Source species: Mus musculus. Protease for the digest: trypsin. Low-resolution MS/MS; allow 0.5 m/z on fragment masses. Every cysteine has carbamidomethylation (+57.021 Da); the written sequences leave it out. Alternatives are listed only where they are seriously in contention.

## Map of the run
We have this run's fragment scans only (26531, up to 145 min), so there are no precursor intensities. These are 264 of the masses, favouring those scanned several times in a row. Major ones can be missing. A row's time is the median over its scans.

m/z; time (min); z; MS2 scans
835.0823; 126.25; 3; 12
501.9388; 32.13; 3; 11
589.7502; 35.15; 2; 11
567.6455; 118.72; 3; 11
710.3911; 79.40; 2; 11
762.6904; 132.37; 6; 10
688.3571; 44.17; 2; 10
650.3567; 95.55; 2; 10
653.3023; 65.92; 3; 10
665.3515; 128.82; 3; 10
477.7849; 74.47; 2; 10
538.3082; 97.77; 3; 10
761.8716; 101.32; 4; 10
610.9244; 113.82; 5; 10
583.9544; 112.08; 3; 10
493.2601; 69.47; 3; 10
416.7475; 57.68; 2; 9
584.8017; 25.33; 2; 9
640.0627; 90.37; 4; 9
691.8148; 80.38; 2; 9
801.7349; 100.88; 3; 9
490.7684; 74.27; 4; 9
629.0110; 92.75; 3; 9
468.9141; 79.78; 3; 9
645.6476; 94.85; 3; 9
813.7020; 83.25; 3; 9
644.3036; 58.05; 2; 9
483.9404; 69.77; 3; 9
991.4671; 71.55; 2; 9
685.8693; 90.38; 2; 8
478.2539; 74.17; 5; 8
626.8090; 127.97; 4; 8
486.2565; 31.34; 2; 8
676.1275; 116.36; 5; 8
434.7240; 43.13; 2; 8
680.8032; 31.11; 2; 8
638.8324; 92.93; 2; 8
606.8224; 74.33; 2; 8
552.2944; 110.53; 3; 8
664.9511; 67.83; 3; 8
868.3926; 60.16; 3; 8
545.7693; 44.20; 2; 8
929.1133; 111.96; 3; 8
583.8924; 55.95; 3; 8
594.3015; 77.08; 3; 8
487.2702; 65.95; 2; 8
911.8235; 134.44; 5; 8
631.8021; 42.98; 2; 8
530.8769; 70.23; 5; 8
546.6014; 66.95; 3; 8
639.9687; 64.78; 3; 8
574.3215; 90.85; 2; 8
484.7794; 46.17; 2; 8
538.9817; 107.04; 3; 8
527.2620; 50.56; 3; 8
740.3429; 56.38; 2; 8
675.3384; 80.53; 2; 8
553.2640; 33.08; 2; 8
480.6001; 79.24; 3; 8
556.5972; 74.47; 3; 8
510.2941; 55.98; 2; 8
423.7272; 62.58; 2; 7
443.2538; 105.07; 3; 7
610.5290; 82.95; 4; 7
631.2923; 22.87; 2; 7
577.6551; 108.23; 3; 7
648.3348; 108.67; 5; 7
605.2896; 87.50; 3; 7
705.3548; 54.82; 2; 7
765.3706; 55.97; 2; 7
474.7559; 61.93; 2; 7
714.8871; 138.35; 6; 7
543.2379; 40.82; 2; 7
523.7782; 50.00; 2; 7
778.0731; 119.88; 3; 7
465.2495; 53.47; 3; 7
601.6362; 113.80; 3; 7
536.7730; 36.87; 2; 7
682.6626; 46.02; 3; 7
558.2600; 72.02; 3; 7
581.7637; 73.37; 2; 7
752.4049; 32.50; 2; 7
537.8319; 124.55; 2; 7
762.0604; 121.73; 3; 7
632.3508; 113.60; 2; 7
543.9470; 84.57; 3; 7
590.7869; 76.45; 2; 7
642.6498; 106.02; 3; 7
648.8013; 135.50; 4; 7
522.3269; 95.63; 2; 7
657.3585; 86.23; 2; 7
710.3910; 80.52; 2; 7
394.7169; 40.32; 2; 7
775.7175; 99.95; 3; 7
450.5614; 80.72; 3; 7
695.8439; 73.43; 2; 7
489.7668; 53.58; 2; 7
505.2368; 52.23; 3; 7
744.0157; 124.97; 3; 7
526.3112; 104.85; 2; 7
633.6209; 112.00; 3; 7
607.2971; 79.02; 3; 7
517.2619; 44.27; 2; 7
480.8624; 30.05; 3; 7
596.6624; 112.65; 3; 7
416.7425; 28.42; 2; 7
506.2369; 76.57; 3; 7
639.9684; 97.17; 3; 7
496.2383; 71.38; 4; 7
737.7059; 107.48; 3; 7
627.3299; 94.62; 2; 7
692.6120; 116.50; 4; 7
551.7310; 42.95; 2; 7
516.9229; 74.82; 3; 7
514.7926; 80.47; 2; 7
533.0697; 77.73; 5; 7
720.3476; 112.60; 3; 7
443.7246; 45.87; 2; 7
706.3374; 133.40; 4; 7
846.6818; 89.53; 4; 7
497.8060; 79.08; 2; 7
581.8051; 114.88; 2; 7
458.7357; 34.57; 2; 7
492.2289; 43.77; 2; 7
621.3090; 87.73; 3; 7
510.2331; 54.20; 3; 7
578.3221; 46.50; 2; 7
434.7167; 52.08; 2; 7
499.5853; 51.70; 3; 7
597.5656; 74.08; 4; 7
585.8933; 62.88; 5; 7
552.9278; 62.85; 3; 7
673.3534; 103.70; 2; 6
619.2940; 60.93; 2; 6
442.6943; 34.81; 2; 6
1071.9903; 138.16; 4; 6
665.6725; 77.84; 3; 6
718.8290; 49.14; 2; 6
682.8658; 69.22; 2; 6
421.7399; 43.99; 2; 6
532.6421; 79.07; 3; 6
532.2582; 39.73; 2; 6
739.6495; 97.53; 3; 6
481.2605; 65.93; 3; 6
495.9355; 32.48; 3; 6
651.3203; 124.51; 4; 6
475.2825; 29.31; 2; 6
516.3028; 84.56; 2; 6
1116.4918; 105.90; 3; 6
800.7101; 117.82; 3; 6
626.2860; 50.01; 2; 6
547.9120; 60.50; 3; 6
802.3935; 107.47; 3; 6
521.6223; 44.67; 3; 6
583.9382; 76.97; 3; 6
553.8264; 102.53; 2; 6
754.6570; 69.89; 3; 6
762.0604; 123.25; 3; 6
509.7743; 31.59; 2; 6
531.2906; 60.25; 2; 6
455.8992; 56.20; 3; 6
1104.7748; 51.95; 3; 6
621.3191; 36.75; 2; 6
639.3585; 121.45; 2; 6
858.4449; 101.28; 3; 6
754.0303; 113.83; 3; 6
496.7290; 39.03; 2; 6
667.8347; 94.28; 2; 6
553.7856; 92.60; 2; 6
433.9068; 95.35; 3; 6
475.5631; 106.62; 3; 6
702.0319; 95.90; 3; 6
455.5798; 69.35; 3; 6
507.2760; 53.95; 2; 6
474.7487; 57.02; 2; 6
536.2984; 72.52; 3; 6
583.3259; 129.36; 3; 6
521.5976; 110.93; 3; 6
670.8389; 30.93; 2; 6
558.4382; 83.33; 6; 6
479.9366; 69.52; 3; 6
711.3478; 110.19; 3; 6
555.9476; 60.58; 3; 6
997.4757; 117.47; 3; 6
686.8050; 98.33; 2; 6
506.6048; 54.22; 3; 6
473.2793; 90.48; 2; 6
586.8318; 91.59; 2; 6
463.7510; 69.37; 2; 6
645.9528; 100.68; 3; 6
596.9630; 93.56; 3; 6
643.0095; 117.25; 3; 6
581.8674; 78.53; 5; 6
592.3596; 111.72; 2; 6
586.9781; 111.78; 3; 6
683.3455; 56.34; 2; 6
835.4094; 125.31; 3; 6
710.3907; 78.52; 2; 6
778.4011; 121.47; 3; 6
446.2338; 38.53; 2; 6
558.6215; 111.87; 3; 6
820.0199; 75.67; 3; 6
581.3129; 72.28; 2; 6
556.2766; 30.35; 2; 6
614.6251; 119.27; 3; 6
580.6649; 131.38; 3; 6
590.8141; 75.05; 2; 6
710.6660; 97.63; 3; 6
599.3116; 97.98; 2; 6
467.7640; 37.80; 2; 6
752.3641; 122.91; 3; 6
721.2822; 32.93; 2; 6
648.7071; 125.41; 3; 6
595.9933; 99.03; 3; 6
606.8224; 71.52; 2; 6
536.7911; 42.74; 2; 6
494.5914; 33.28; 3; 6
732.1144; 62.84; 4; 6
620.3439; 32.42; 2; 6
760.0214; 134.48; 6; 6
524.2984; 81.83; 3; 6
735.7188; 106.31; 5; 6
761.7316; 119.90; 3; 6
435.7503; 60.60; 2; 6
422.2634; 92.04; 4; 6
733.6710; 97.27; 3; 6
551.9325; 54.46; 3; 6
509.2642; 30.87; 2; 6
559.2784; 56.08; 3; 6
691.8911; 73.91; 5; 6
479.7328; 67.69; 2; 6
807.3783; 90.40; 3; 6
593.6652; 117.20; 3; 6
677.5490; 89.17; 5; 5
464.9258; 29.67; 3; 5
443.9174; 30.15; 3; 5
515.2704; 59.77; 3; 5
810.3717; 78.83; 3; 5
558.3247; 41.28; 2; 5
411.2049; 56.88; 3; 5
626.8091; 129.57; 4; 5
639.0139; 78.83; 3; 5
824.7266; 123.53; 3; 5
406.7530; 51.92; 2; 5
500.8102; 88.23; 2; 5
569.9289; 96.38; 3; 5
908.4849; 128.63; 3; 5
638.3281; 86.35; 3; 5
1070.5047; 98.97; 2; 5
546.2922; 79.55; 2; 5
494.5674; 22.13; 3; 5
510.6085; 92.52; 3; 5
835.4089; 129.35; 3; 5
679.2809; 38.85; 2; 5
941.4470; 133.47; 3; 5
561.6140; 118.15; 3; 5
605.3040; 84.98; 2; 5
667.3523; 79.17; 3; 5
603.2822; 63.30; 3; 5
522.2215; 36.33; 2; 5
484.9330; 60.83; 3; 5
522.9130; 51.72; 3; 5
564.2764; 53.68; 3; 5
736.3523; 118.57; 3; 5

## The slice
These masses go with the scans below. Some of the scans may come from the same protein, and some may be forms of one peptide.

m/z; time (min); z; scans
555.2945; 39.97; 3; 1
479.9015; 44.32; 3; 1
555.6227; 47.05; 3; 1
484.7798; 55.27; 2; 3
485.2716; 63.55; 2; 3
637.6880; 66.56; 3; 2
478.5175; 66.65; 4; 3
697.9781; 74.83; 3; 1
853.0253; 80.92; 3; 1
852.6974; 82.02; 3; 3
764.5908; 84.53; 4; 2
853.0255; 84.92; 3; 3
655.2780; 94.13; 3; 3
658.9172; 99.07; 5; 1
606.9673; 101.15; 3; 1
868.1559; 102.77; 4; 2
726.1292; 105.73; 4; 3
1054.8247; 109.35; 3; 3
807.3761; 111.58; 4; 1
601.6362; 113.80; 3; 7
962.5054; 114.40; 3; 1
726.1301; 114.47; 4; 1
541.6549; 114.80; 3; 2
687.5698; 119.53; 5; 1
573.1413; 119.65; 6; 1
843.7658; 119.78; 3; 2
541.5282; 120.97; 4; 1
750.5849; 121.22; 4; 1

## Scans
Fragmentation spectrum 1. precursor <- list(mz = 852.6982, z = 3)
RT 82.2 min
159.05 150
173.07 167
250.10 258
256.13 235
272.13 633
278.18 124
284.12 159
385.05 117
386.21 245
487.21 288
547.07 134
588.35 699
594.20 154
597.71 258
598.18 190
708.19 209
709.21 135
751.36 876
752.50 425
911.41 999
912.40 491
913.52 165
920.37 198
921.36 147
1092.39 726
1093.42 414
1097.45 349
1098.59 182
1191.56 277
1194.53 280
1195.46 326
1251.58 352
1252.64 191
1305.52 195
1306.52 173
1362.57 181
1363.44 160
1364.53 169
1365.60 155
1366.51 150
First choice: NYCRNPDGDVNGPWCYTTNPR (prob. 99%)
Fragment assignments: 911.41 [y7] | 751.36 [y6] | 1092.39 [b9] | 588.35 [y5] | 272.13 [y2] | 912.40 [y7 iso1] | 752.50 [y6 iso1] | 1093.42 [b9 iso1] | 1251.58 [y10] | 1097.45 [y8] | 487.21 [y4] | 1194.53 [y9] | 1191.56 [b10 or b20²⁺] | 250.10 [a2] | 597.71 [y9²⁺] | 386.21 [y3] | 708.19 [b5] | 920.37 [b7] | 1305.52 [b11] | 1252.64 [y10 iso1] | 1098.59 [y8 iso1] | 1362.57 [b12] | 1306.52 [b11 iso1] | 1363.44 [b12 iso1] | 594.20 [b4] | 159.05 [imm. W] | 921.36 [b7 iso1] | 547.07 [b9²⁺] | 278.18 [b2]

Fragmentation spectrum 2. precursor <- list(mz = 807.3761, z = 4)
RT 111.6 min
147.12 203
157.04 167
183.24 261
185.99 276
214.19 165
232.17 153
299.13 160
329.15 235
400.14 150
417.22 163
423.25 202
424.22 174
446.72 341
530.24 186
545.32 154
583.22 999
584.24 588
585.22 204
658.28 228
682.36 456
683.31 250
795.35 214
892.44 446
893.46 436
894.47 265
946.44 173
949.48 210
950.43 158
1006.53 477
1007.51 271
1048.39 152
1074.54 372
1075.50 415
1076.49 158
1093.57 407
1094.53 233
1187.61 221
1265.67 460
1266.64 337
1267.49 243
First choice: VKSTELCAGQLAGGVDSCQGDSGGPLVCFEK (prob. 99%)
Fragment assignments: 583.22 [y4] | 1006.53 [y9] | 1265.67 [y12] | 682.36 [y5] | 892.44 [y7] | 1075.50 [y10-H2O] | 1093.57 [y10] | 1074.54 [b10] | 446.72 [y7²⁺] | 1266.64 [y12 iso1] | 1007.51 [y9 iso1] | 683.31 [y5 iso1] | 1094.53 [y10 iso1] | 658.28 [b13²⁺ or b6] | 1187.61 [b11] | 795.35 [y6] | 949.48 [y8] | 147.12 [y1] | 423.25 [y3] | 946.44 [b9] | 950.43 [y8 iso1] | 545.32 [b5]

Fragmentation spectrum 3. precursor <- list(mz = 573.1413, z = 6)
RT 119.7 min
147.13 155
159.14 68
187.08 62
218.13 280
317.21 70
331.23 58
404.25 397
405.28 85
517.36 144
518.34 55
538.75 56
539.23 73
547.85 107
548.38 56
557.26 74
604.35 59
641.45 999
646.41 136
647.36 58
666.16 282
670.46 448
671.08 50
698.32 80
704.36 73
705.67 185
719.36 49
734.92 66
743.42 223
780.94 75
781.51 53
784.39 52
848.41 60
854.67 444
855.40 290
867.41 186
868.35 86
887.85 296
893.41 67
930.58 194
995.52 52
First choice: SSRPEFYKVILGAHEEYIRGLDVQEISVAK (prob. 99%)
Fragment assignments: 854.67 [b22³⁺] | 404.25 [y4] | 887.85 [b23³⁺] | 218.13 [y2] | 743.42 [y20³⁺] | 867.41 [b7] | 147.13 [y1] | 517.36 [y5] | 646.41 [y6] | 547.85 [b9²⁺] | 868.35 [b7 iso1] | 405.28 [y4 iso1] | 557.26 [b5] | 704.36 [b6] | 539.23 [b5-H2O] | 317.21 [y3] | 159.14 [y3²⁺] | 604.35 [b10²⁺] | 647.36 [y6 iso1] | 331.23 [b3] | 518.34 [y5 iso1] | 995.52 [b8]

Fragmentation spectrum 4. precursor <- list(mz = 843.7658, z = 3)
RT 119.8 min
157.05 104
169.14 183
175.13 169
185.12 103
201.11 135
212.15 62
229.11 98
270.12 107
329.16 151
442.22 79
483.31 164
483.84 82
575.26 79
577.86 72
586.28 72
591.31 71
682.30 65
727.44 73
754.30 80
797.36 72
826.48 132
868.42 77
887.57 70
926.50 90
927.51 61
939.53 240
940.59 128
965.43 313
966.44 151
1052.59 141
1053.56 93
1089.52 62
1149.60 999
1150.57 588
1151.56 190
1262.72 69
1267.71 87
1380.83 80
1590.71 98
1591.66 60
First choice: PATITDKVIPACLPSPNYMVADR (prob. 99%)
Fragment assignments: 1149.60 [y10] | 1150.57 [y10 iso1] | 965.43 [y8] | 939.53 [b9] | 169.14 [b2] | 175.13 [y1] | 483.31 [y8²⁺] | 966.44 [y8 iso1] | 1052.59 [y9] | 826.48 [b8] | 940.59 [b9 iso1] | 270.12 [b3] | 157.05 [y1-H2O] | 1590.71 [y14] | 1053.56 [y9 iso1] | 1267.71 [b12] | 1380.83 [b13] | 754.30 [y6] | 442.22 [y4-H2O] | 575.26 [y10²⁺] | 868.42 [y7] | 727.44 [b7] | 591.31 [y5] | 1262.72 [y11] | 1591.66 [y14 iso1]

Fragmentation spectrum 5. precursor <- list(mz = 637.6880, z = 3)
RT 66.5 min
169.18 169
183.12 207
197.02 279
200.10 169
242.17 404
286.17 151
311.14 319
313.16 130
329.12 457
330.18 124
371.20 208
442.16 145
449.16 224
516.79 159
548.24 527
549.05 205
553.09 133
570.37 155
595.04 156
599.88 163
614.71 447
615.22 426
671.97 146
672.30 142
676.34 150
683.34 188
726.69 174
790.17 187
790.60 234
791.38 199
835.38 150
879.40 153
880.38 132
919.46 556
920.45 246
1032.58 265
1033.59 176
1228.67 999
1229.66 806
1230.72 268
First choice: LKEAQLPVIENKVCNR (prob. 99%)
Fragment assignments: 1228.67 [y10] | 1229.66 [y10 iso1] | 919.46 [y7] | 548.24 [y4] | 614.71 [y10²⁺] | 242.17 [b2] | 1032.58 [y8] | 920.45 [y7 iso1] | 449.16 [y3] | 371.20 [b3] | 549.05 [y4 iso1] | 683.34 [b6] | 1033.59 [y8 iso1] | 516.79 [y8²⁺] | 570.37 [b5] | 879.40 [b8] | 835.38 [y14²⁺] | 676.34 [y5] | 442.16 [b4]

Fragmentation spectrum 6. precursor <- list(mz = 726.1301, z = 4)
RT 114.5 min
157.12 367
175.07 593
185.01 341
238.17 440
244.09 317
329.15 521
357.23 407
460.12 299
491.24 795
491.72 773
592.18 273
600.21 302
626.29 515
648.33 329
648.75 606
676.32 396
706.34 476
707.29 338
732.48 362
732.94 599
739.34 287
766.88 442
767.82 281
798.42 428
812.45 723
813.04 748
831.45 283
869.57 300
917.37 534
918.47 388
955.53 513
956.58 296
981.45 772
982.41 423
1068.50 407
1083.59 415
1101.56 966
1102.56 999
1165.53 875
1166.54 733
First choice: LSRPATITDKVIPACLPSPNYM(ox)VADR (prob. 99%)
Fragment assignments: 1165.53 [y10] | 491.24 [y8²⁺] | 981.45 [y8] | 1166.54 [y10 iso1] | 812.45 [b15²⁺] | 175.07 [y1] | 917.37 [b17²⁺] | 329.15 [a3] | 626.29 [b6] | 955.53 [b9] | 982.41 [y8 iso1] | 1083.59 [b10] | 357.23 [b3] | 1068.50 [y9] | 157.12 [y1-H2O] | 732.48 [b14²⁺] | 648.33 [b12²⁺] | 460.12 [y4] | 956.58 [b9 iso1] | 739.34 [b7] | 592.18 [b11²⁺]

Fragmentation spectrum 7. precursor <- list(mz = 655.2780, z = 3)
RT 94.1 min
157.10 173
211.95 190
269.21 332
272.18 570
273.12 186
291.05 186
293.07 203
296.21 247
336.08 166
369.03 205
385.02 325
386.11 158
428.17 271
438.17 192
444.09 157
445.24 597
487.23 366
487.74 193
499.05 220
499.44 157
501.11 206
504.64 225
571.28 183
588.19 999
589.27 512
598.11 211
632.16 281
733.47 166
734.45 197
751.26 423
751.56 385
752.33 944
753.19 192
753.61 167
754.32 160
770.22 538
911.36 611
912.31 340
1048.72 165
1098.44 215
Relative to scan 1, this peptide measures about 592.26 Da lighter. Shared peaks include that scan's y2, y4, y5, y6 and y7. Shifted by that mass: that scan's b12 to 770.22 (b8 here).
First choice: NPDGDVN(deam)GPWCYTTNPR (prob. 85%)
Fragment assignments: 588.19 [y5] | 911.36 [y7] | 272.18 [y2] | 770.22 [b8] | 589.27 [y5 iso1] | 751.26 [y6] | 487.23 [y4] | 912.31 [y7 iso1] | 499.05 [b5] | 598.11 [b6 or y9²⁺] | 211.95 [b2] | 571.28 [y5-NH3] | 157.10 [y1-H2O] | 733.47 [y12²⁺]

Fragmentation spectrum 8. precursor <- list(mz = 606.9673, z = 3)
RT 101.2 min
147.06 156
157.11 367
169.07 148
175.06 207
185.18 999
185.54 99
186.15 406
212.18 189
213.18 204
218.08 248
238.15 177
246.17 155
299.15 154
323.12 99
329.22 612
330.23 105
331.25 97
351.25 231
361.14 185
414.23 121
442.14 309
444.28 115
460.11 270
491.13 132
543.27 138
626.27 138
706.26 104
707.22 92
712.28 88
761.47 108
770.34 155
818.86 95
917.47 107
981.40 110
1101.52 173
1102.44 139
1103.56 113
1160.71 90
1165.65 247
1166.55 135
Compared with scan 6, the neutral mass is about 1082.61 Da lighter. Recurring here: that scan's y1, y4, y8, y8²⁺ and y10.
First choice: VIPACLPSPNYM(ox)VADR (prob. 90%)
Fragment assignments: 185.18 [a2] | 157.11 [y1-H2O] | 460.11 [y4] | 1165.65 [y10] | 175.06 [y1] | 213.18 [b2] | 361.14 [y3] | 770.34 [y6] | 1166.55 [y10 iso1] | 491.13 [y8²⁺] | 981.40 [y8] | 917.47 [b9-H2O]

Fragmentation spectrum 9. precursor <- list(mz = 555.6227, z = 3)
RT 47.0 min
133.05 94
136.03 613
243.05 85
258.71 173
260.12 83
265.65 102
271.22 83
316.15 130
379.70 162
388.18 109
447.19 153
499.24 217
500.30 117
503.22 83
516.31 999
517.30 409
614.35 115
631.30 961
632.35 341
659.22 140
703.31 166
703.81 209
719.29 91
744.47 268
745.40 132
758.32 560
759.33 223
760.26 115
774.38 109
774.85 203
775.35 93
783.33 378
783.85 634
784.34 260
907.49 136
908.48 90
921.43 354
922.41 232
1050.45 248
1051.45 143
First choice: VCNRVEYLN(deam)NRVK (prob. 90%); or VCNRVEYLNN(deam)RVK (prob. 5%)
Fragment assignments (best match): 516.31 [y4] | 631.30 [y5] | 783.85 [y12²⁺] | 136.03 [imm. Y] | 758.32 [b6] | 517.30 [y4 iso1] | 921.43 [b7] | 744.47 [y6] | 922.41 [b7 iso1] | 759.33 [b6 iso1] | 499.24 [y4-NH3] | 703.81 [y11²⁺] | 258.71 [y4²⁺] | 379.70 [b6²⁺] | 907.49 [y7] | 745.40 [y6 iso1] | 316.15 [y5²⁺] | 614.35 [y5-NH3] | 774.38 [y12-H2O²⁺] | 265.65 [b4²⁺] | 908.48 [y7 iso1] | 260.12 [b2]

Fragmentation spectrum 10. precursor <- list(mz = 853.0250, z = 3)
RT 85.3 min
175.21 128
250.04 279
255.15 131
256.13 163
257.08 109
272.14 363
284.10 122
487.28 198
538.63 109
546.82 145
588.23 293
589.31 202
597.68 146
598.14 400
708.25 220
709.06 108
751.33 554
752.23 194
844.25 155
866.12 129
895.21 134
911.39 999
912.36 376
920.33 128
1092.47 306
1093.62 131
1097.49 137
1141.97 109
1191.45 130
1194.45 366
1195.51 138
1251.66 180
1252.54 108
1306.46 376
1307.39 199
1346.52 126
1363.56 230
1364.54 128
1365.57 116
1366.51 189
Compared with scan 1, the neutral mass is about 0.98 Da heavier. Recurring here: that scan's y4, y5, y6, y7, y8, y9, y9²⁺ and y10.
First choice: NYCRNPDGDVN(deam)GPWCYTTNPR (prob. 90%)
Fragment assignments: 911.39 [y7] | 751.33 [y6] | 598.14 [y9²⁺] | 912.36 [y7 iso1] | 1306.46 [b11] | 1194.45 [y9] | 272.14 [y2] | 1092.47 [b9] | 588.23 [y5] | 250.04 [a2] | 1363.56 [b12] | 708.25 [b5] | 1307.39 [b11 iso1] | 487.28 [y4] | 752.23 [y6 iso1] | 1366.51 [y11] | 1251.66 [y10] | 546.82 [b9²⁺] | 1195.51 [y9 iso1] | 1097.49 [y8] | 1093.62 [b9 iso1] | 255.15 [y2-NH3] | 1191.45 [b10] | 1364.54 [b12 iso1] | 175.21 [y1] | 920.33 [b7] | 1346.52 [b12-NH3] | 1252.54 [y10 iso1] | 709.06 [b5 iso1]

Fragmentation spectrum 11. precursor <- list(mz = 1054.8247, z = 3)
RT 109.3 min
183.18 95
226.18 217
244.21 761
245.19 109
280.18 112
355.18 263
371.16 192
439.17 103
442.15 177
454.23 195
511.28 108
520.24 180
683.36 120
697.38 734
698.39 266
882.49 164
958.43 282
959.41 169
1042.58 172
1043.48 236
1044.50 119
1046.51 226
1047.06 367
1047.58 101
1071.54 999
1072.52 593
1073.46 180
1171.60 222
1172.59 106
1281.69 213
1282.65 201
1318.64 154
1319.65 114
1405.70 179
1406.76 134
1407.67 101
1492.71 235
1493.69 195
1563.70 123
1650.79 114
First choice: KLYDYCDIPLCASASSFECGKPQVEPK (prob. 99%)
Fragment assignments: 1071.54 [b8] | 244.21 [y2] | 697.38 [y6] | 1072.52 [b8 iso1] | 958.43 [b7] | 698.39 [y6 iso1] | 355.18 [y3-H2O] | 1043.48 [a8] | 1492.71 [y13] | 1046.51 [y19²⁺] | 1171.60 [y10] | 226.18 [y2-H2O] | 1281.69 [b10] | 1282.65 [b10 iso1] | 454.23 [y4-H2O] | 1493.69 [y13 iso1] | 520.24 [b4] | 1405.70 [y12] | 1042.58 [y9] | 959.41 [b7 iso1] | 882.49 [y8] | 1318.64 [y11] | 1406.76 [y12 iso1] | 1563.70 [y14] | 683.36 [b5] | 1650.79 [y15] | 1319.65 [y11 iso1] | 1172.59 [y10 iso1]

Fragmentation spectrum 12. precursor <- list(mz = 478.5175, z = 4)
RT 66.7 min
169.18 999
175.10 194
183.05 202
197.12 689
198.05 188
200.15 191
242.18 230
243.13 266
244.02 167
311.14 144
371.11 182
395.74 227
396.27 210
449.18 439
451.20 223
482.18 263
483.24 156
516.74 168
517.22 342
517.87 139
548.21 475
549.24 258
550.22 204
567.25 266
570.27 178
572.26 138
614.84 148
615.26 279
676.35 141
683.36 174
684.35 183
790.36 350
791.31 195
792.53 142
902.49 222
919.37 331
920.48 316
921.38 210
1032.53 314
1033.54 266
The same neutral mass as scan 5, at another charge and at about the same time. The peaks in common include scan 5's b5, b6, y3, y4, y5, y7, y8 and y8²⁺.
First choice: LKEAQLPVIENKVCNR (prob. 99%)
Fragment assignments: 548.21 [y4] | 449.18 [y3] | 790.36 [y6] | 517.22 [y8²⁺] | 919.37 [y7] | 1032.53 [y8] | 615.26 [y10²⁺] | 242.18 [b2] | 395.74 [y6²⁺] | 902.49 [y7-NH3] | 791.31 [y6 iso1] | 175.10 [y1] | 371.11 [b3] | 570.27 [b5] | 683.36 [b6] | 676.35 [y5]

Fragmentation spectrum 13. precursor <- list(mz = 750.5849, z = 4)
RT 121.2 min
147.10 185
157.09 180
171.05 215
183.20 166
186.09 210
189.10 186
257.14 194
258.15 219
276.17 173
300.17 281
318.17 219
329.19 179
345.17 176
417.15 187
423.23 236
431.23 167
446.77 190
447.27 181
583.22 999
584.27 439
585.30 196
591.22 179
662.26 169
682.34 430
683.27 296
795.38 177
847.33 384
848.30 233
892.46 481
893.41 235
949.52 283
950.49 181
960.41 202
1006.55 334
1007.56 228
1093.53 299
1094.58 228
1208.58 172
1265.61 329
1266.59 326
Relative to scan 2, the neutral mass is about 227.16 Da lighter. Shared peaks include scan 2's y5, y6, y7, y7²⁺, y8, y9, y10 and y12. Moved by the same mass: scan 2's b5 to 318.17 (b3 here), b10 to 847.33 (b8 here), b11 to 960.41 (b9 here).
First choice: STELCAGQLAGGVDSCQGDSGGPLVCFEK (prob. 99%)
Fragment assignments: 583.22 [y4] | 892.46 [y7] | 584.27 [y4 iso1] | 682.34 [y5] | 847.33 [b8] | 1006.55 [y9] | 1265.61 [y12] | 1266.59 [y12 iso1] | 1093.53 [y10] | 949.52 [y8] | 300.17 [b3-H2O] | 423.23 [y3] | 893.41 [y7 iso1] | 848.30 [b8 iso1] | 1094.58 [y10 iso1] | 1007.56 [y9 iso1] | 258.15 [y2-H2O] | 318.17 [b3] | 171.05 [b2-H2O] | 960.41 [b9] | 446.77 [y7²⁺] | 189.10 [b2] | 147.10 [y1] | 950.49 [y8 iso1] | 591.22 [b5] | 795.38 [y6] | 276.17 [y2] | 1208.58 [y11] | 662.26 [b6] | 431.23 [b4]

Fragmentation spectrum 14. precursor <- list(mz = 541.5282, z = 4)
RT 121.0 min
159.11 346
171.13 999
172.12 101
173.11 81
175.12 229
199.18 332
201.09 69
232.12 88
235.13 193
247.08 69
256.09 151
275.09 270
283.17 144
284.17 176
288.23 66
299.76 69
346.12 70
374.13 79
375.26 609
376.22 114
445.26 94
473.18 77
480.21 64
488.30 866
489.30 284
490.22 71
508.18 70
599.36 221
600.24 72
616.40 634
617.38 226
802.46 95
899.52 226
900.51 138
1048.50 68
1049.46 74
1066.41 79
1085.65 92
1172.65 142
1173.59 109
First choice: VVGGCVANPHSWPWQISLR (prob. 99%)
Fragment assignments: 171.13 [a2] | 488.30 [y4] | 616.40 [y5] | 375.26 [y3] | 159.11 [imm. W] | 199.18 [b2] | 489.30 [y4 iso1] | 175.12 [y1] | 617.38 [y5 iso1] | 899.52 [y7] | 599.36 [y5-NH3] | 256.09 [b3] | 1172.65 [y9] | 900.51 [y7 iso1] | 376.22 [y3 iso1] | 1173.59 [y9 iso1] | 802.46 [y6] | 445.26 [a5] | 1085.65 [y8] | 473.18 [b5] | 600.24 [y5-NH3 iso1] | 288.23 [y2]

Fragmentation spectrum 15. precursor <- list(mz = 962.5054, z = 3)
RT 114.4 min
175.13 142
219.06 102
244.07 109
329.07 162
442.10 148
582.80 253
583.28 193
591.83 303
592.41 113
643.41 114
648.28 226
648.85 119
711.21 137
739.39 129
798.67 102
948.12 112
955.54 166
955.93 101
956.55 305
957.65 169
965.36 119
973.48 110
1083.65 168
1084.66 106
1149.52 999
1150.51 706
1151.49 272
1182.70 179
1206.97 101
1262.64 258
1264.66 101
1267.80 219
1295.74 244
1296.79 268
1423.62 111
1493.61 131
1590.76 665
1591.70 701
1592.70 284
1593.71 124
Compared with scan 6, the neutral mass is about 16.00 Da lighter. Recurring here: that scan's b7, b9, b10, b11²⁺, b12²⁺ and y1. Shifted by that mass: that scan's y8 to 965.36, y10 to 1149.52.
First choice: LSRPATITDKVIPACLPSPNYMVADR (prob. 90%)
Fragment assignments: 1149.52 [y10] | 1150.51 [y10 iso1] | 1591.70 [y14 iso1] | 1590.76 [y14] | 956.55 [prec-H2O³⁺] | 591.83 [b11²⁺] | 1262.64 [y11] | 1295.74 [b12] | 648.28 [b12²⁺] | 1267.80 [a12] | 1182.70 [b11] | 1083.65 [b10] | 955.54 [b9] | 175.13 [y1] | 1493.61 [y13] | 739.39 [b7] | 965.36 [y8] | 1084.66 [b10 iso1]

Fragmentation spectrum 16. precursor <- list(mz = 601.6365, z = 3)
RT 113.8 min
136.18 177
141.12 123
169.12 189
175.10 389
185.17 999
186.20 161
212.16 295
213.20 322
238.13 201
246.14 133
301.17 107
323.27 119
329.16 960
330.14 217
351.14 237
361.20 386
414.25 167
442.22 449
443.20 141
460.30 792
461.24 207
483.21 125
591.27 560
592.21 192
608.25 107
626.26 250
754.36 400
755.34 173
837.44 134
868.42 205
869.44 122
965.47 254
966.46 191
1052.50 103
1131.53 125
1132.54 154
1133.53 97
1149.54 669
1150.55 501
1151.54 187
Relative to scan 8, the neutral mass is about 15.99 Da lighter. The peaks in common include that scan's b2, y1, y3 and y4. Shifted by that mass, divided by the ion's charge: that scan's y6 to 754.36, y8 to 965.47, y8²⁺ to 483.21, y10 to 1149.54.
First choice: VIPACLPSPNYMVADR (prob. 99%)
Fragment assignments: 185.17 [a2] | 460.30 [y4] | 1149.54 [y10] | 591.27 [y5] | 1150.55 [y10 iso1] | 442.22 [y4-H2O] | 754.36 [y6] | 175.10 [y1] | 361.20 [y3] | 213.20 [b2] | 965.47 [y8] | 461.24 [y4 iso1] | 868.42 [y7] | 592.21 [y5 iso1] | 966.46 [y8 iso1] | 136.18 [imm. Y] | 755.34 [y6 iso1] | 1132.54 [y10-NH3] | 483.21 [y8²⁺] | 1131.53 [y10-H2O] | 869.44 [y7 iso1] | 1052.50 [y9] | 1133.53 [y10-NH3 iso1]

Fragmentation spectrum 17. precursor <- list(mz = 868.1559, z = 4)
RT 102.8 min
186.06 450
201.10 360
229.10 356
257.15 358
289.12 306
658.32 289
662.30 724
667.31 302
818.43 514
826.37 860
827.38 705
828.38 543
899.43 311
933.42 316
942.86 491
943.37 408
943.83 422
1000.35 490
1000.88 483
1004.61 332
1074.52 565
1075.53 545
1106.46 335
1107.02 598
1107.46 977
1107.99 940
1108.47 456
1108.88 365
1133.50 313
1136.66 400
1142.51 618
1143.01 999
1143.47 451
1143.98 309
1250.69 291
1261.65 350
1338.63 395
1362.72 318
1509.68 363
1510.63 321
First choice: VKSTELCAGQLAGGVDSCQGDSGGPLVCFEKDK (prob. 90%)
Fragment assignments: 826.37 [y6] | 1074.52 [b10] | 818.43 [b7] | 942.86 [y17²⁺] | 1000.35 [y18²⁺] | 1106.46 [y21²⁺] | 667.31 [y18³⁺] | 658.32 [b6 or b13²⁺]

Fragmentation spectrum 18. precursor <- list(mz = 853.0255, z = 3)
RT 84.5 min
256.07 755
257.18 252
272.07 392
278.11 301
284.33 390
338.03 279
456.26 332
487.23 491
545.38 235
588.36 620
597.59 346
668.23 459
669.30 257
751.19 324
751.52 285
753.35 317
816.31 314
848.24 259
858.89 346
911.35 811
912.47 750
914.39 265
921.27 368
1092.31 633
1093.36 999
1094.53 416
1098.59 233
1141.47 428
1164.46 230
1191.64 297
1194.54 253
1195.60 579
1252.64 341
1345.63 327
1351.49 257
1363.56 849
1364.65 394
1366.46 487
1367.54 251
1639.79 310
Same precursor as scan 10. Recurring here: scan 10's b12, y2, y4, y5, y6, y7, y9 and y11.
First choice: NYCRNPDGDVN(deam)GPWCYTTNPR (prob. 65%); or N(deam)YCRNPDGDVNGPWCYTTNPR (prob. 10%); or NYCRN(deam)PDGDVNGPWCYTTNPR (prob. 5%)
Fragment assignments (best match): 1363.56 [b12] | 911.35 [y7] | 1092.31 [b9] | 588.36 [y5] | 487.23 [y4] | 1366.46 [y11] | 1364.65 [b12 iso1] | 272.07 [y2] | 456.26 [y7²⁺] | 751.19 [y6] | 278.11 [b2] | 1191.64 [b20²⁺ or b10] | 1194.54 [y9] | 1367.54 [y11 iso1]

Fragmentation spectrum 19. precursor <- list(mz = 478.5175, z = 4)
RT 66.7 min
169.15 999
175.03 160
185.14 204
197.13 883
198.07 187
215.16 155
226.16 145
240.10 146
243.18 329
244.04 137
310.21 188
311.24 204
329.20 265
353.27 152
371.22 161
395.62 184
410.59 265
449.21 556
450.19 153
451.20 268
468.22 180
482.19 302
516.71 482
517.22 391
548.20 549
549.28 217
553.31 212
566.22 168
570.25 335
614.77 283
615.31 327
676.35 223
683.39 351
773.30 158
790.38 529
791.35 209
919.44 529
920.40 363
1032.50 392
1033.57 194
Same precursor as scan 12 and at about the same time. The peaks in common include scan 12's y3, y4, y5, y6, y6²⁺, y7, y8 and y10²⁺.
First choice: LKEAQLPVIENKVCNR (prob. 99%)
Fragment assignments: 449.21 [y3] | 548.20 [y4] | 919.44 [y7] | 790.38 [y6] | 516.71 [y8²⁺] | 1032.50 [y8] | 920.40 [y7 iso1] | 683.39 [b6] | 570.25 [b5] | 615.31 [y10²⁺] | 410.59 [y10³⁺] | 676.35 [y5] | 549.28 [y4 iso1] | 553.31 [b5-NH3] | 791.35 [y6 iso1] | 1033.57 [y8 iso1] | 395.62 [y6²⁺] | 566.22 [y9²⁺] | 371.22 [b3] | 175.03 [y1] | 773.30 [y6-NH3] | 450.19 [y3 iso1] | 353.27 [b3-H2O]

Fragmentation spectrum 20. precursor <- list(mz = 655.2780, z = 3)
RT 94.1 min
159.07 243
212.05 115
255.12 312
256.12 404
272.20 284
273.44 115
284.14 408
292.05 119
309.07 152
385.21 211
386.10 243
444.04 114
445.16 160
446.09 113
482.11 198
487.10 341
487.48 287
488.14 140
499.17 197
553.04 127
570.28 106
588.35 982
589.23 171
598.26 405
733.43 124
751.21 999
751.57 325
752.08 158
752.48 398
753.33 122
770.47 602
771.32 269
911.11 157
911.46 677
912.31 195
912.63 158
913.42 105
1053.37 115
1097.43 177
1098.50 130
Same precursor as scan 7 and at about the same time. Recurring here: scan 7's b2, b5, b8, y2, y4, y5, y6 and y7.
First choice: NPDGDVN(deam)GPWCYTTNPR (prob. 80%)
Fragment assignments: 751.21 [y6] | 588.35 [y5] | 911.46 [y7] | 770.47 [b8] | 598.26 [b6 or y9²⁺] | 487.10 [y4] | 255.12 [y2-NH3] | 272.20 [y2] | 771.32 [b8 iso1] | 386.10 [y3 or b8²⁺] | 159.07 [imm. W] | 482.11 [b5-NH3] | 499.17 [b5] | 912.31 [y7 iso1] | 1097.43 [y8] | 589.23 [y5 iso1] | 309.07 [b3-H2O] | 1098.50 [y8 iso1] | 733.43 [y12²⁺ or y6-H2O] | 212.05 [b2] | 1053.37 [b10] | 570.28 [y5-H2O or a6]

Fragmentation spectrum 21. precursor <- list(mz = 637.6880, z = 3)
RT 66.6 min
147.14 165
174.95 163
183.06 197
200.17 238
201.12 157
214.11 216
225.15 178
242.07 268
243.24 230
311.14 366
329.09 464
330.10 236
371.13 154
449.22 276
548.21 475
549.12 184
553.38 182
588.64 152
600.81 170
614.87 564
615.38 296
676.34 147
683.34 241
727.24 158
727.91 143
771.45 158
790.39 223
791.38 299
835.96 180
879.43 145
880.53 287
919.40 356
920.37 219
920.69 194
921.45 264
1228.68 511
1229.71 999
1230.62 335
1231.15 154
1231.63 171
The same precursor as scan 5 and at about the same time. The peaks in common include that scan's b6, b8, y3, y4, y5, y7, y10 and y10²⁺.
First choice: LKEAQLPVIENKVCNR (prob. 99%)
Fragment assignments: 614.87 [y10²⁺] | 1228.68 [y10] | 548.21 [y4] | 919.40 [y7] | 449.22 [y3] | 242.07 [b2] | 683.34 [b6] | 790.39 [y6] | 920.37 [y7 iso1] | 214.11 [a2] | 549.12 [y4 iso1] | 225.15 [b2-NH3 or y3²⁺] | 174.95 [y1] | 371.13 [b3] | 676.34 [y5] | 879.43 [b8]

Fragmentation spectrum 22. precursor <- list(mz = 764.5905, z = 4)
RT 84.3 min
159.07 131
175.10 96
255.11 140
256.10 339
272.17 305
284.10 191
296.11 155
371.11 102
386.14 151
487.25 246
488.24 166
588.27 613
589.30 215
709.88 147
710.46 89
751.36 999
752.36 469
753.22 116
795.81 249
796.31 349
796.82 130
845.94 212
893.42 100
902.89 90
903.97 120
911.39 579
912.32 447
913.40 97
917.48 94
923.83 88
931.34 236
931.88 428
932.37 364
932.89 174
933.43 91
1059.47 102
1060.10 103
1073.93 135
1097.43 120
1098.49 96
First choice: AGLEKNYCRNPDGDVN(deam)GPWCYTTNPR (prob. 40%); or AGLEKN(deam)YCRNPDGDVNGPWCYTTNPR (prob. 25%); or AGLEKNYCRN(deam)PDGDVNGPWCYTTNPR (prob. 20%)
Fragment assignments (best match): 751.36 [y6] | 588.27 [y5] | 911.39 [y7] | 752.36 [y6 iso1] | 931.88 [b17²⁺] | 796.31 [b14²⁺] | 272.17 [y2] | 487.25 [y4] | 589.30 [y5 iso1] | 386.14 [y3] | 709.88 [b12²⁺] | 255.11 [y2-NH3] | 159.07 [imm. W] | 1097.43 [y8] | 371.11 [b4] | 893.42 [y7-H2O] | 175.10 [y1] | 1098.49 [y8 iso1] | 902.89 [b16²⁺]

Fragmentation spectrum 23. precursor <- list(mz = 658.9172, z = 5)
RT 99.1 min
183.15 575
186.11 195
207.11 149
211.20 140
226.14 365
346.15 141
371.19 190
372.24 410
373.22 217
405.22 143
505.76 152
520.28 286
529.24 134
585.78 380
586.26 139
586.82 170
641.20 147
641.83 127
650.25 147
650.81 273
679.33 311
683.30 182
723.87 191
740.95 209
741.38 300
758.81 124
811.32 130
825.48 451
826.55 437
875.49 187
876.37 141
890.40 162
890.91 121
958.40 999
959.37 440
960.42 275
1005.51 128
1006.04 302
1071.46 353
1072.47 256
Against scan 11, the neutral mass is about 128.10 Da heavier. Recurring here: that scan's b4, b5, b7 and b8. Moved by the same mass: that scan's y2 to 372.24 (y3 here), y6 to 825.48 (y7 here).
First choice: KLYDYCDIPLCASASSFECGKPQVEPKK (prob. 99%)
Fragment assignments: 958.40 [b7] | 825.48 [y7] | 959.37 [b7 iso1] | 372.24 [y3] | 585.78 [y10²⁺] | 1071.46 [b8] | 520.28 [b4] | 1072.47 [b8 iso1] | 740.95 [y20³⁺] | 723.87 [y12²⁺] | 683.30 [b5] | 890.40 [y16²⁺] | 505.76 [y9²⁺] | 650.25 [y11²⁺] | 405.22 [b3] | 1005.51 [y18²⁺]

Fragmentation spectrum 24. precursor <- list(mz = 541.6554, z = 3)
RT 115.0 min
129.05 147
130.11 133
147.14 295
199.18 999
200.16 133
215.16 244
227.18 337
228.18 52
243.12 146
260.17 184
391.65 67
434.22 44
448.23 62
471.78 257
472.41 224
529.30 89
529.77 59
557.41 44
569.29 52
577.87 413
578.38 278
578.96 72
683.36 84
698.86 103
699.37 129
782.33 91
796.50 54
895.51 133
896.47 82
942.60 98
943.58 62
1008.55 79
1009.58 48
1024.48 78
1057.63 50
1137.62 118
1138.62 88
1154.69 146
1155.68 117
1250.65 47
First choice: LILEPN(deam)NRDIALLK (prob. 80%); or LILEPNN(deam)RDIALLK (prob. 15%)
Fragment assignments (best match): 199.18 [a2] | 577.87 [y10²⁺] | 227.18 [b2] | 147.14 [y1] | 471.78 [y8²⁺] | 260.17 [y2] | 129.05 [y1-H2O] | 1154.69 [y10] | 243.12 [y2-NH3] | 699.37 [y12²⁺] | 1137.62 [y10-NH3] | 1155.68 [y10 iso1] | 942.60 [y8] | 529.30 [y9²⁺] | 1138.62 [y10-NH3 iso1] | 943.58 [y8 iso1] | 1057.63 [y9] | 1250.65 [b11] | 557.41 [y5]

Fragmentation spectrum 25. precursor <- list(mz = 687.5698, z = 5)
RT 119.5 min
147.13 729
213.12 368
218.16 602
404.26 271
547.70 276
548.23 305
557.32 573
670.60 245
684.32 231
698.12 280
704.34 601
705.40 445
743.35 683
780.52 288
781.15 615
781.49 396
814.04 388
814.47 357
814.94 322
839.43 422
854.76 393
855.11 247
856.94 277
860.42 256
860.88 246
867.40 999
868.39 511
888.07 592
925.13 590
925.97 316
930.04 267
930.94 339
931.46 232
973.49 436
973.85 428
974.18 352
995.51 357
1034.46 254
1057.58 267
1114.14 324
Same neutral mass as scan 3, in a different charge state and at about the same time. The peaks in common include that scan's b7, b8, b9²⁺, b22³⁺, y1, y2, y4 and y20³⁺.
First choice: SSRPEFYKVILGAHEEYIRGLDVQEISVAK (prob. 99%)
Fragment assignments: 867.40 [b7] | 147.13 [y1] | 743.35 [y20³⁺] | 781.15 [y21³⁺] | 218.16 [y2] | 704.34 [b6] | 925.13 [y16²⁺] | 557.32 [b5] | 868.39 [b7 iso1] | 973.49 [b25³⁺] | 854.76 [b22³⁺] | 814.04 [y22³⁺] | 995.51 [b8] | 1114.14 [y20²⁺] | 547.70 [b9²⁺] | 404.26 [y4] | 1057.58 [y19²⁺] | 860.42 [y15²⁺] | 684.32 [prec-H2O⁵⁺]

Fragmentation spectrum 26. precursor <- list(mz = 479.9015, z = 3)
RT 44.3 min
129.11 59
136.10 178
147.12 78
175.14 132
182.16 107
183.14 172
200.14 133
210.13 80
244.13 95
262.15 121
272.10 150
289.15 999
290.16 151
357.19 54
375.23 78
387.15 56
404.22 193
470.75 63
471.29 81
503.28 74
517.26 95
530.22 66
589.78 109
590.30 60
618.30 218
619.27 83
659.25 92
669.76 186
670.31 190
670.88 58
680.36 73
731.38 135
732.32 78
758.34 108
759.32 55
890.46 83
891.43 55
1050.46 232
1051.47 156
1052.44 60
Relative to scan 9, the neutral mass is about 227.16 Da lighter. Shared peaks include scan 9's b6. Moved by the same mass, divided by the ion's charge: scan 9's y4 to 289.15 (y2 here), y5 to 404.22 (y3 here), y6 to 517.26 (y4 here), y7 to 680.36 (y5 here), y11²⁺ to 589.78 (y9²⁺ here).
First choice: VCNRVEYLN(deam)NR (prob. 90%); or VCNRVEYLNN(deam)R (prob. 5%)
Fragment assignments (best match): 289.15 [y2] | 404.22 [y3] | 670.31 [y10²⁺] | 136.10 [imm. Y] | 272.10 [y2-NH3] | 175.14 [y1] | 589.78 [y9²⁺] | 758.34 [b6] | 517.26 [y4] | 890.46 [y7-H2O] | 680.36 [y5] | 530.22 [b4] | 387.15 [y3-NH3] | 759.32 [b6 iso1] | 357.19 [b3-NH3]

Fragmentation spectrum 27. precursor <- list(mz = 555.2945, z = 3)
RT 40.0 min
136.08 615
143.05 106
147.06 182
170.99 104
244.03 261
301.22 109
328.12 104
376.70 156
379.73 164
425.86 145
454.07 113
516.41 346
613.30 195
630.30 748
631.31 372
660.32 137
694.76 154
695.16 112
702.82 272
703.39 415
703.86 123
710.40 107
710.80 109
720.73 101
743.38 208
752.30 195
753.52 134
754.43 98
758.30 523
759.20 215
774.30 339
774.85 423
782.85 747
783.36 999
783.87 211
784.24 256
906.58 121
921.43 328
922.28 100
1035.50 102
Compared with scan 9, the neutral mass is about 0.98 Da lighter. The peaks in common include that scan's b6, b6²⁺, b7, y4, y11²⁺ and y12²⁺.
First choice: VCNRVEYLNNRVK (prob. 99%)
Fragment assignments: 783.36 [y12²⁺] | 630.30 [y5] | 136.08 [imm. Y] | 758.30 [b6] | 703.39 [y11²⁺] | 631.31 [y5 iso1] | 516.41 [y4] | 921.43 [b7] | 759.20 [b6 iso1] | 743.38 [y6] | 613.30 [y5-NH3] | 147.06 [y1] | 379.73 [b6²⁺] | 906.58 [y7] | 454.07 [y7²⁺] | 1035.50 [y8] | 922.28 [b7 iso1]

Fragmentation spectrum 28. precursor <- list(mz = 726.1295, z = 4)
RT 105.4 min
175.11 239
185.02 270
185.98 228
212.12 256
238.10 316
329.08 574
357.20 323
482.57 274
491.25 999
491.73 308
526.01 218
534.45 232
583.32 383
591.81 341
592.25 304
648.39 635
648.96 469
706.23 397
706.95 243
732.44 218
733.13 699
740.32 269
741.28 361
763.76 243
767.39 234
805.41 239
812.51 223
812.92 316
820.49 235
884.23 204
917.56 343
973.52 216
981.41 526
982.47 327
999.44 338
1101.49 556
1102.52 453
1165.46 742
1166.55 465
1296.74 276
Same precursor as scan 6, but 9 min earlier. Recurring here: that scan's b12²⁺, b14²⁺, b15²⁺, b17²⁺, y1, y8, y8²⁺ and y10.
First choice: LSRPATITDKVIPACLPSPNYM(ox)VADR (prob. 90%)
Fragment assignments: 491.25 [y8²⁺] | 1165.46 [y10] | 648.39 [b12²⁺] | 329.08 [a3] | 981.41 [y8] | 1166.55 [y10 iso1] | 583.32 [y10²⁺] | 917.56 [b17²⁺] | 591.81 [b11²⁺] | 982.47 [y8 iso1] | 357.20 [b3] | 812.92 [b15²⁺] | 175.11 [y1] | 732.44 [b14²⁺] | 884.23 [y7]

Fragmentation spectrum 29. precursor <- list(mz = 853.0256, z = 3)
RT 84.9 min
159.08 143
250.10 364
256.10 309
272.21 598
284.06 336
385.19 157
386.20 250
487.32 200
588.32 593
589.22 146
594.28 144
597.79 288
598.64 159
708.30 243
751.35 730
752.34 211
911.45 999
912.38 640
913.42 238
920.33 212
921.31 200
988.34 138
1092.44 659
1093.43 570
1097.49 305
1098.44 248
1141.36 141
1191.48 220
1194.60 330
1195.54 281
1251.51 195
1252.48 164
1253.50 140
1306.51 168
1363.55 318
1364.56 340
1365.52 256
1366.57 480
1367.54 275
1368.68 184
Same precursor as scan 10 and at about the same time. The peaks in common include scan 10's y5, y6, y7, y8, y9, y9²⁺, y10 and y11.
First choice: NYCRNPDGDVN(deam)GPWCYTTNPR (prob. 98%)
Fragment assignments: 911.45 [y7] | 751.35 [y6] | 1092.44 [b9] | 912.38 [y7 iso1] | 272.21 [y2] | 588.32 [y5] | 1093.43 [b9 iso1] | 1366.57 [y11] | 250.10 [a2] | 1364.56 [b12 iso1] | 1194.60 [y9] | 1363.55 [b12] | 1097.49 [y8] | 597.79 [y9²⁺] | 1195.54 [y9 iso1] | 1367.54 [y11 iso1] | 386.20 [y3] | 1098.44 [y8 iso1] | 708.30 [b5] | 1191.48 [b10] | 920.33 [b7] | 752.34 [y6 iso1] | 487.32 [y4] | 1251.51 [y10] | 1306.51 [b11] | 1252.48 [y10 iso1] | 589.22 [y5 iso1] | 594.28 [b4] | 159.08 [imm. W]

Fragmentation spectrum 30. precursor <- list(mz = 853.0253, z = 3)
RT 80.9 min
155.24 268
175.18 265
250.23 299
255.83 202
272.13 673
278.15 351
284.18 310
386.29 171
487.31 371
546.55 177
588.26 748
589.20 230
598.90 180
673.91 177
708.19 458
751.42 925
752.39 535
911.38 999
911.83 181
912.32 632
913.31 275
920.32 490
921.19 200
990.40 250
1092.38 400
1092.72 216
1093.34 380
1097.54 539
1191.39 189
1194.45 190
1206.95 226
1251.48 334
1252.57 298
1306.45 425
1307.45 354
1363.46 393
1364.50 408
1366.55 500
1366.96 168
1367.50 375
Same precursor as scan 29, but 4 min earlier. The peaks in common include that scan's y4, y5, y6, y7, y8, y9, y10 and y11.
First choice: NYCRNPDGDVN(deam)GPWCYTTNPR (prob. 98%)
Fragment assignments: 911.38 [y7] | 751.42 [y6] | 588.26 [y5] | 272.13 [y2] | 1097.54 [y8] | 752.39 [y6 iso1] | 1366.55 [y11] | 920.32 [b7] | 708.19 [b5] | 1306.45 [b11] | 1364.50 [b12 iso1] | 1092.38 [b9] | 1363.46 [b12] | 487.31 [y4] | 1307.45 [b11 iso1] | 278.15 [b2] | 1251.48 [y10] | 250.23 [a2] | 1252.57 [y10 iso1] | 175.18 [y1] | 589.20 [y5 iso1] | 921.19 [b7 iso1] | 1194.45 [y9] | 1191.39 [b10] | 546.55 [b9²⁺] | 386.29 [y3]

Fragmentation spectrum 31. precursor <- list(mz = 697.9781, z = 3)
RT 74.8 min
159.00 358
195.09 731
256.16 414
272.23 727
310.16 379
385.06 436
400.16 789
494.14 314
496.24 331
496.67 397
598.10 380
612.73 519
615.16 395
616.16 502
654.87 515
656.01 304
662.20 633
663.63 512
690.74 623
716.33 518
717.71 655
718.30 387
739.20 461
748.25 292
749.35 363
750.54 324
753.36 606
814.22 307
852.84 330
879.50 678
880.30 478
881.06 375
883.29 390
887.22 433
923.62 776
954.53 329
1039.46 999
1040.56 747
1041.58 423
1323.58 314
First choice: NPDGDVNGPWCYTTN(deam)PRK (prob. 30%); or NPDGDVN(deam)GPWCYTTNPRK (prob. 10%)
Fragment assignments (best match): 400.16 [y3] | 662.20 [y10²⁺] | 690.74 [y11²⁺] | 616.16 [y5] | 883.29 [y15²⁺] | 598.10 [b6] | 159.00 [imm. W] | 1323.58 [y10] | 748.25 [y12²⁺]

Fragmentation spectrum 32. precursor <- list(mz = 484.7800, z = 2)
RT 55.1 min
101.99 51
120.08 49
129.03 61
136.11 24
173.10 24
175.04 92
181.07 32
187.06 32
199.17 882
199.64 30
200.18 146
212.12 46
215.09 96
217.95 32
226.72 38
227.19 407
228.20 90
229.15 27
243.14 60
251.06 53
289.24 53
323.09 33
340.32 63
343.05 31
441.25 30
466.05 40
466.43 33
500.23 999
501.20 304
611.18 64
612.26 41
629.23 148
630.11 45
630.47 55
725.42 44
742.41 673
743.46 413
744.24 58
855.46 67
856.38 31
First choice: LILEPNNR (prob. 99%)
Fragment assignments: 500.23 [y4] | 199.17 [a2] | 742.41 [y6] | 743.46 [y6 iso1] | 227.19 [b2] | 501.20 [y4 iso1] | 629.23 [y5] | 175.04 [y1] | 855.46 [y7] | 340.32 [b3] | 289.24 [y2] | 630.11 [y5 iso1] | 725.42 [y6-NH3] | 856.38 [y7 iso1]

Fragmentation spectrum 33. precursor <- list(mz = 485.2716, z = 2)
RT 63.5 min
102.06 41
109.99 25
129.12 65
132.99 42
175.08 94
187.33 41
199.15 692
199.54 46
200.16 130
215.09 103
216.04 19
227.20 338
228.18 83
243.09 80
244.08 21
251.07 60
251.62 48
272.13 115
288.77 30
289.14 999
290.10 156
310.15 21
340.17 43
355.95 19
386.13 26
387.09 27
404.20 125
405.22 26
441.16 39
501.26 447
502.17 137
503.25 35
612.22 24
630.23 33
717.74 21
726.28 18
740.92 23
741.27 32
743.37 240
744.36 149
Relative to scan 32, this peptide measures about 0.98 Da heavier. The peaks in common include scan 32's b2, b3, y1 and y2.
First choice: LILEPN(deam)NR (prob. 95%)
Fragment assignments: 289.14 [y2] | 199.15 [a2] | 501.26 [y4] | 227.20 [b2] | 743.37 [y6] | 744.36 [y6 iso1] | 502.17 [y4 iso1] | 404.20 [y3] | 272.13 [y2-NH3] | 175.08 [y1] | 340.17 [b3] | 630.23 [y5] | 387.09 [y3-NH3] | 386.13 [y3-H2O] | 405.22 [y3 iso1] | 612.22 [y5-H2O] | 726.28 [y6-NH3]

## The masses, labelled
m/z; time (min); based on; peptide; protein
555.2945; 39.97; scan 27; VCNRVEYLNNRVK; Plg
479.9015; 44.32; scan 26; VCNRVEYLN(deam)NR (site uncertain); Plg
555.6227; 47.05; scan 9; VCNRVEYLN(deam)NRVK (site uncertain); Plg
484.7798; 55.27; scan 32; LILEPNNR; Plg
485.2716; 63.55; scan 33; LILEPN(deam)NR; Plg
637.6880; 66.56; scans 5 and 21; LKEAQLPVIENKVCNR; Plg
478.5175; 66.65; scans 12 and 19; LKEAQLPVIENKVCNR; Plg
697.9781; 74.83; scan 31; NPDGDVNGPWCYTTN(deam)PRK (only a guess); Plg, if the peptide is right
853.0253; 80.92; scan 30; NYCRNPDGDVN(deam)GPWCYTTNPR; Plg
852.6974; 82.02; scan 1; NYCRNPDGDVNGPWCYTTNPR; Plg
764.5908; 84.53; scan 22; AGLEKNYCRNPDGDVN(deam)GPWCYTTNPR (site uncertain); Plg
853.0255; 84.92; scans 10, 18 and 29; NYCRNPDGDVN(deam)GPWCYTTNPR; Plg
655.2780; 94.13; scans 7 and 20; NPDGDVN(deam)GPWCYTTNPR; Plg
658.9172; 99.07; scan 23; KLYDYCDIPLCASASSFECGKPQVEPKK; Plg
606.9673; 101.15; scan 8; VIPACLPSPNYM(ox)VADR; Plg
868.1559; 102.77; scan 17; VKSTELCAGQLAGGVDSCQGDSGGPLVCFEKDK; Plg
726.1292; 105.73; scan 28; LSRPATITDKVIPACLPSPNYM(ox)VADR; Plg
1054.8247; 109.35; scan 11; KLYDYCDIPLCASASSFECGKPQVEPK; Plg
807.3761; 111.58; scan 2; VKSTELCAGQLAGGVDSCQGDSGGPLVCFEK; Plg
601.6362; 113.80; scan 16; VIPACLPSPNYMVADR; Plg
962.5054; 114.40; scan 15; LSRPATITDKVIPACLPSPNYMVADR; Plg
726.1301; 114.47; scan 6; LSRPATITDKVIPACLPSPNYM(ox)VADR; Plg
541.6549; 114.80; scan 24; LILEPN(deam)NRDIALLK (site uncertain); Plg
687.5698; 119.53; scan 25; SSRPEFYKVILGAHEEYIRGLDVQEISVAK; Plg
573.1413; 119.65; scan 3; SSRPEFYKVILGAHEEYIRGLDVQEISVAK; Plg
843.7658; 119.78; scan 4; PATITDKVIPACLPSPNYMVADR; Plg
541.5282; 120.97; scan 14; VVGGCVANPHSWPWQISLR; Plg
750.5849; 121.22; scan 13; STELCAGQLAGGVDSCQGDSGGPLVCFEK; Plg

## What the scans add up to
- Scans 1, 2, 3, 4, 5, 6, 7, 8, 9, 10, 11, 12, 13, 14, 15, 16, 17, 18, 19, 21, 22, 23, 24, 25, 26, 27, 28, 29, 30, 32 and 33: 18 peptides of Plasminogen (Plg, P20918). These scans cover residues 524-577, 582-600, 629-698 and 718-773 of its 812 residues. Scans 20 and 31 may belong here too.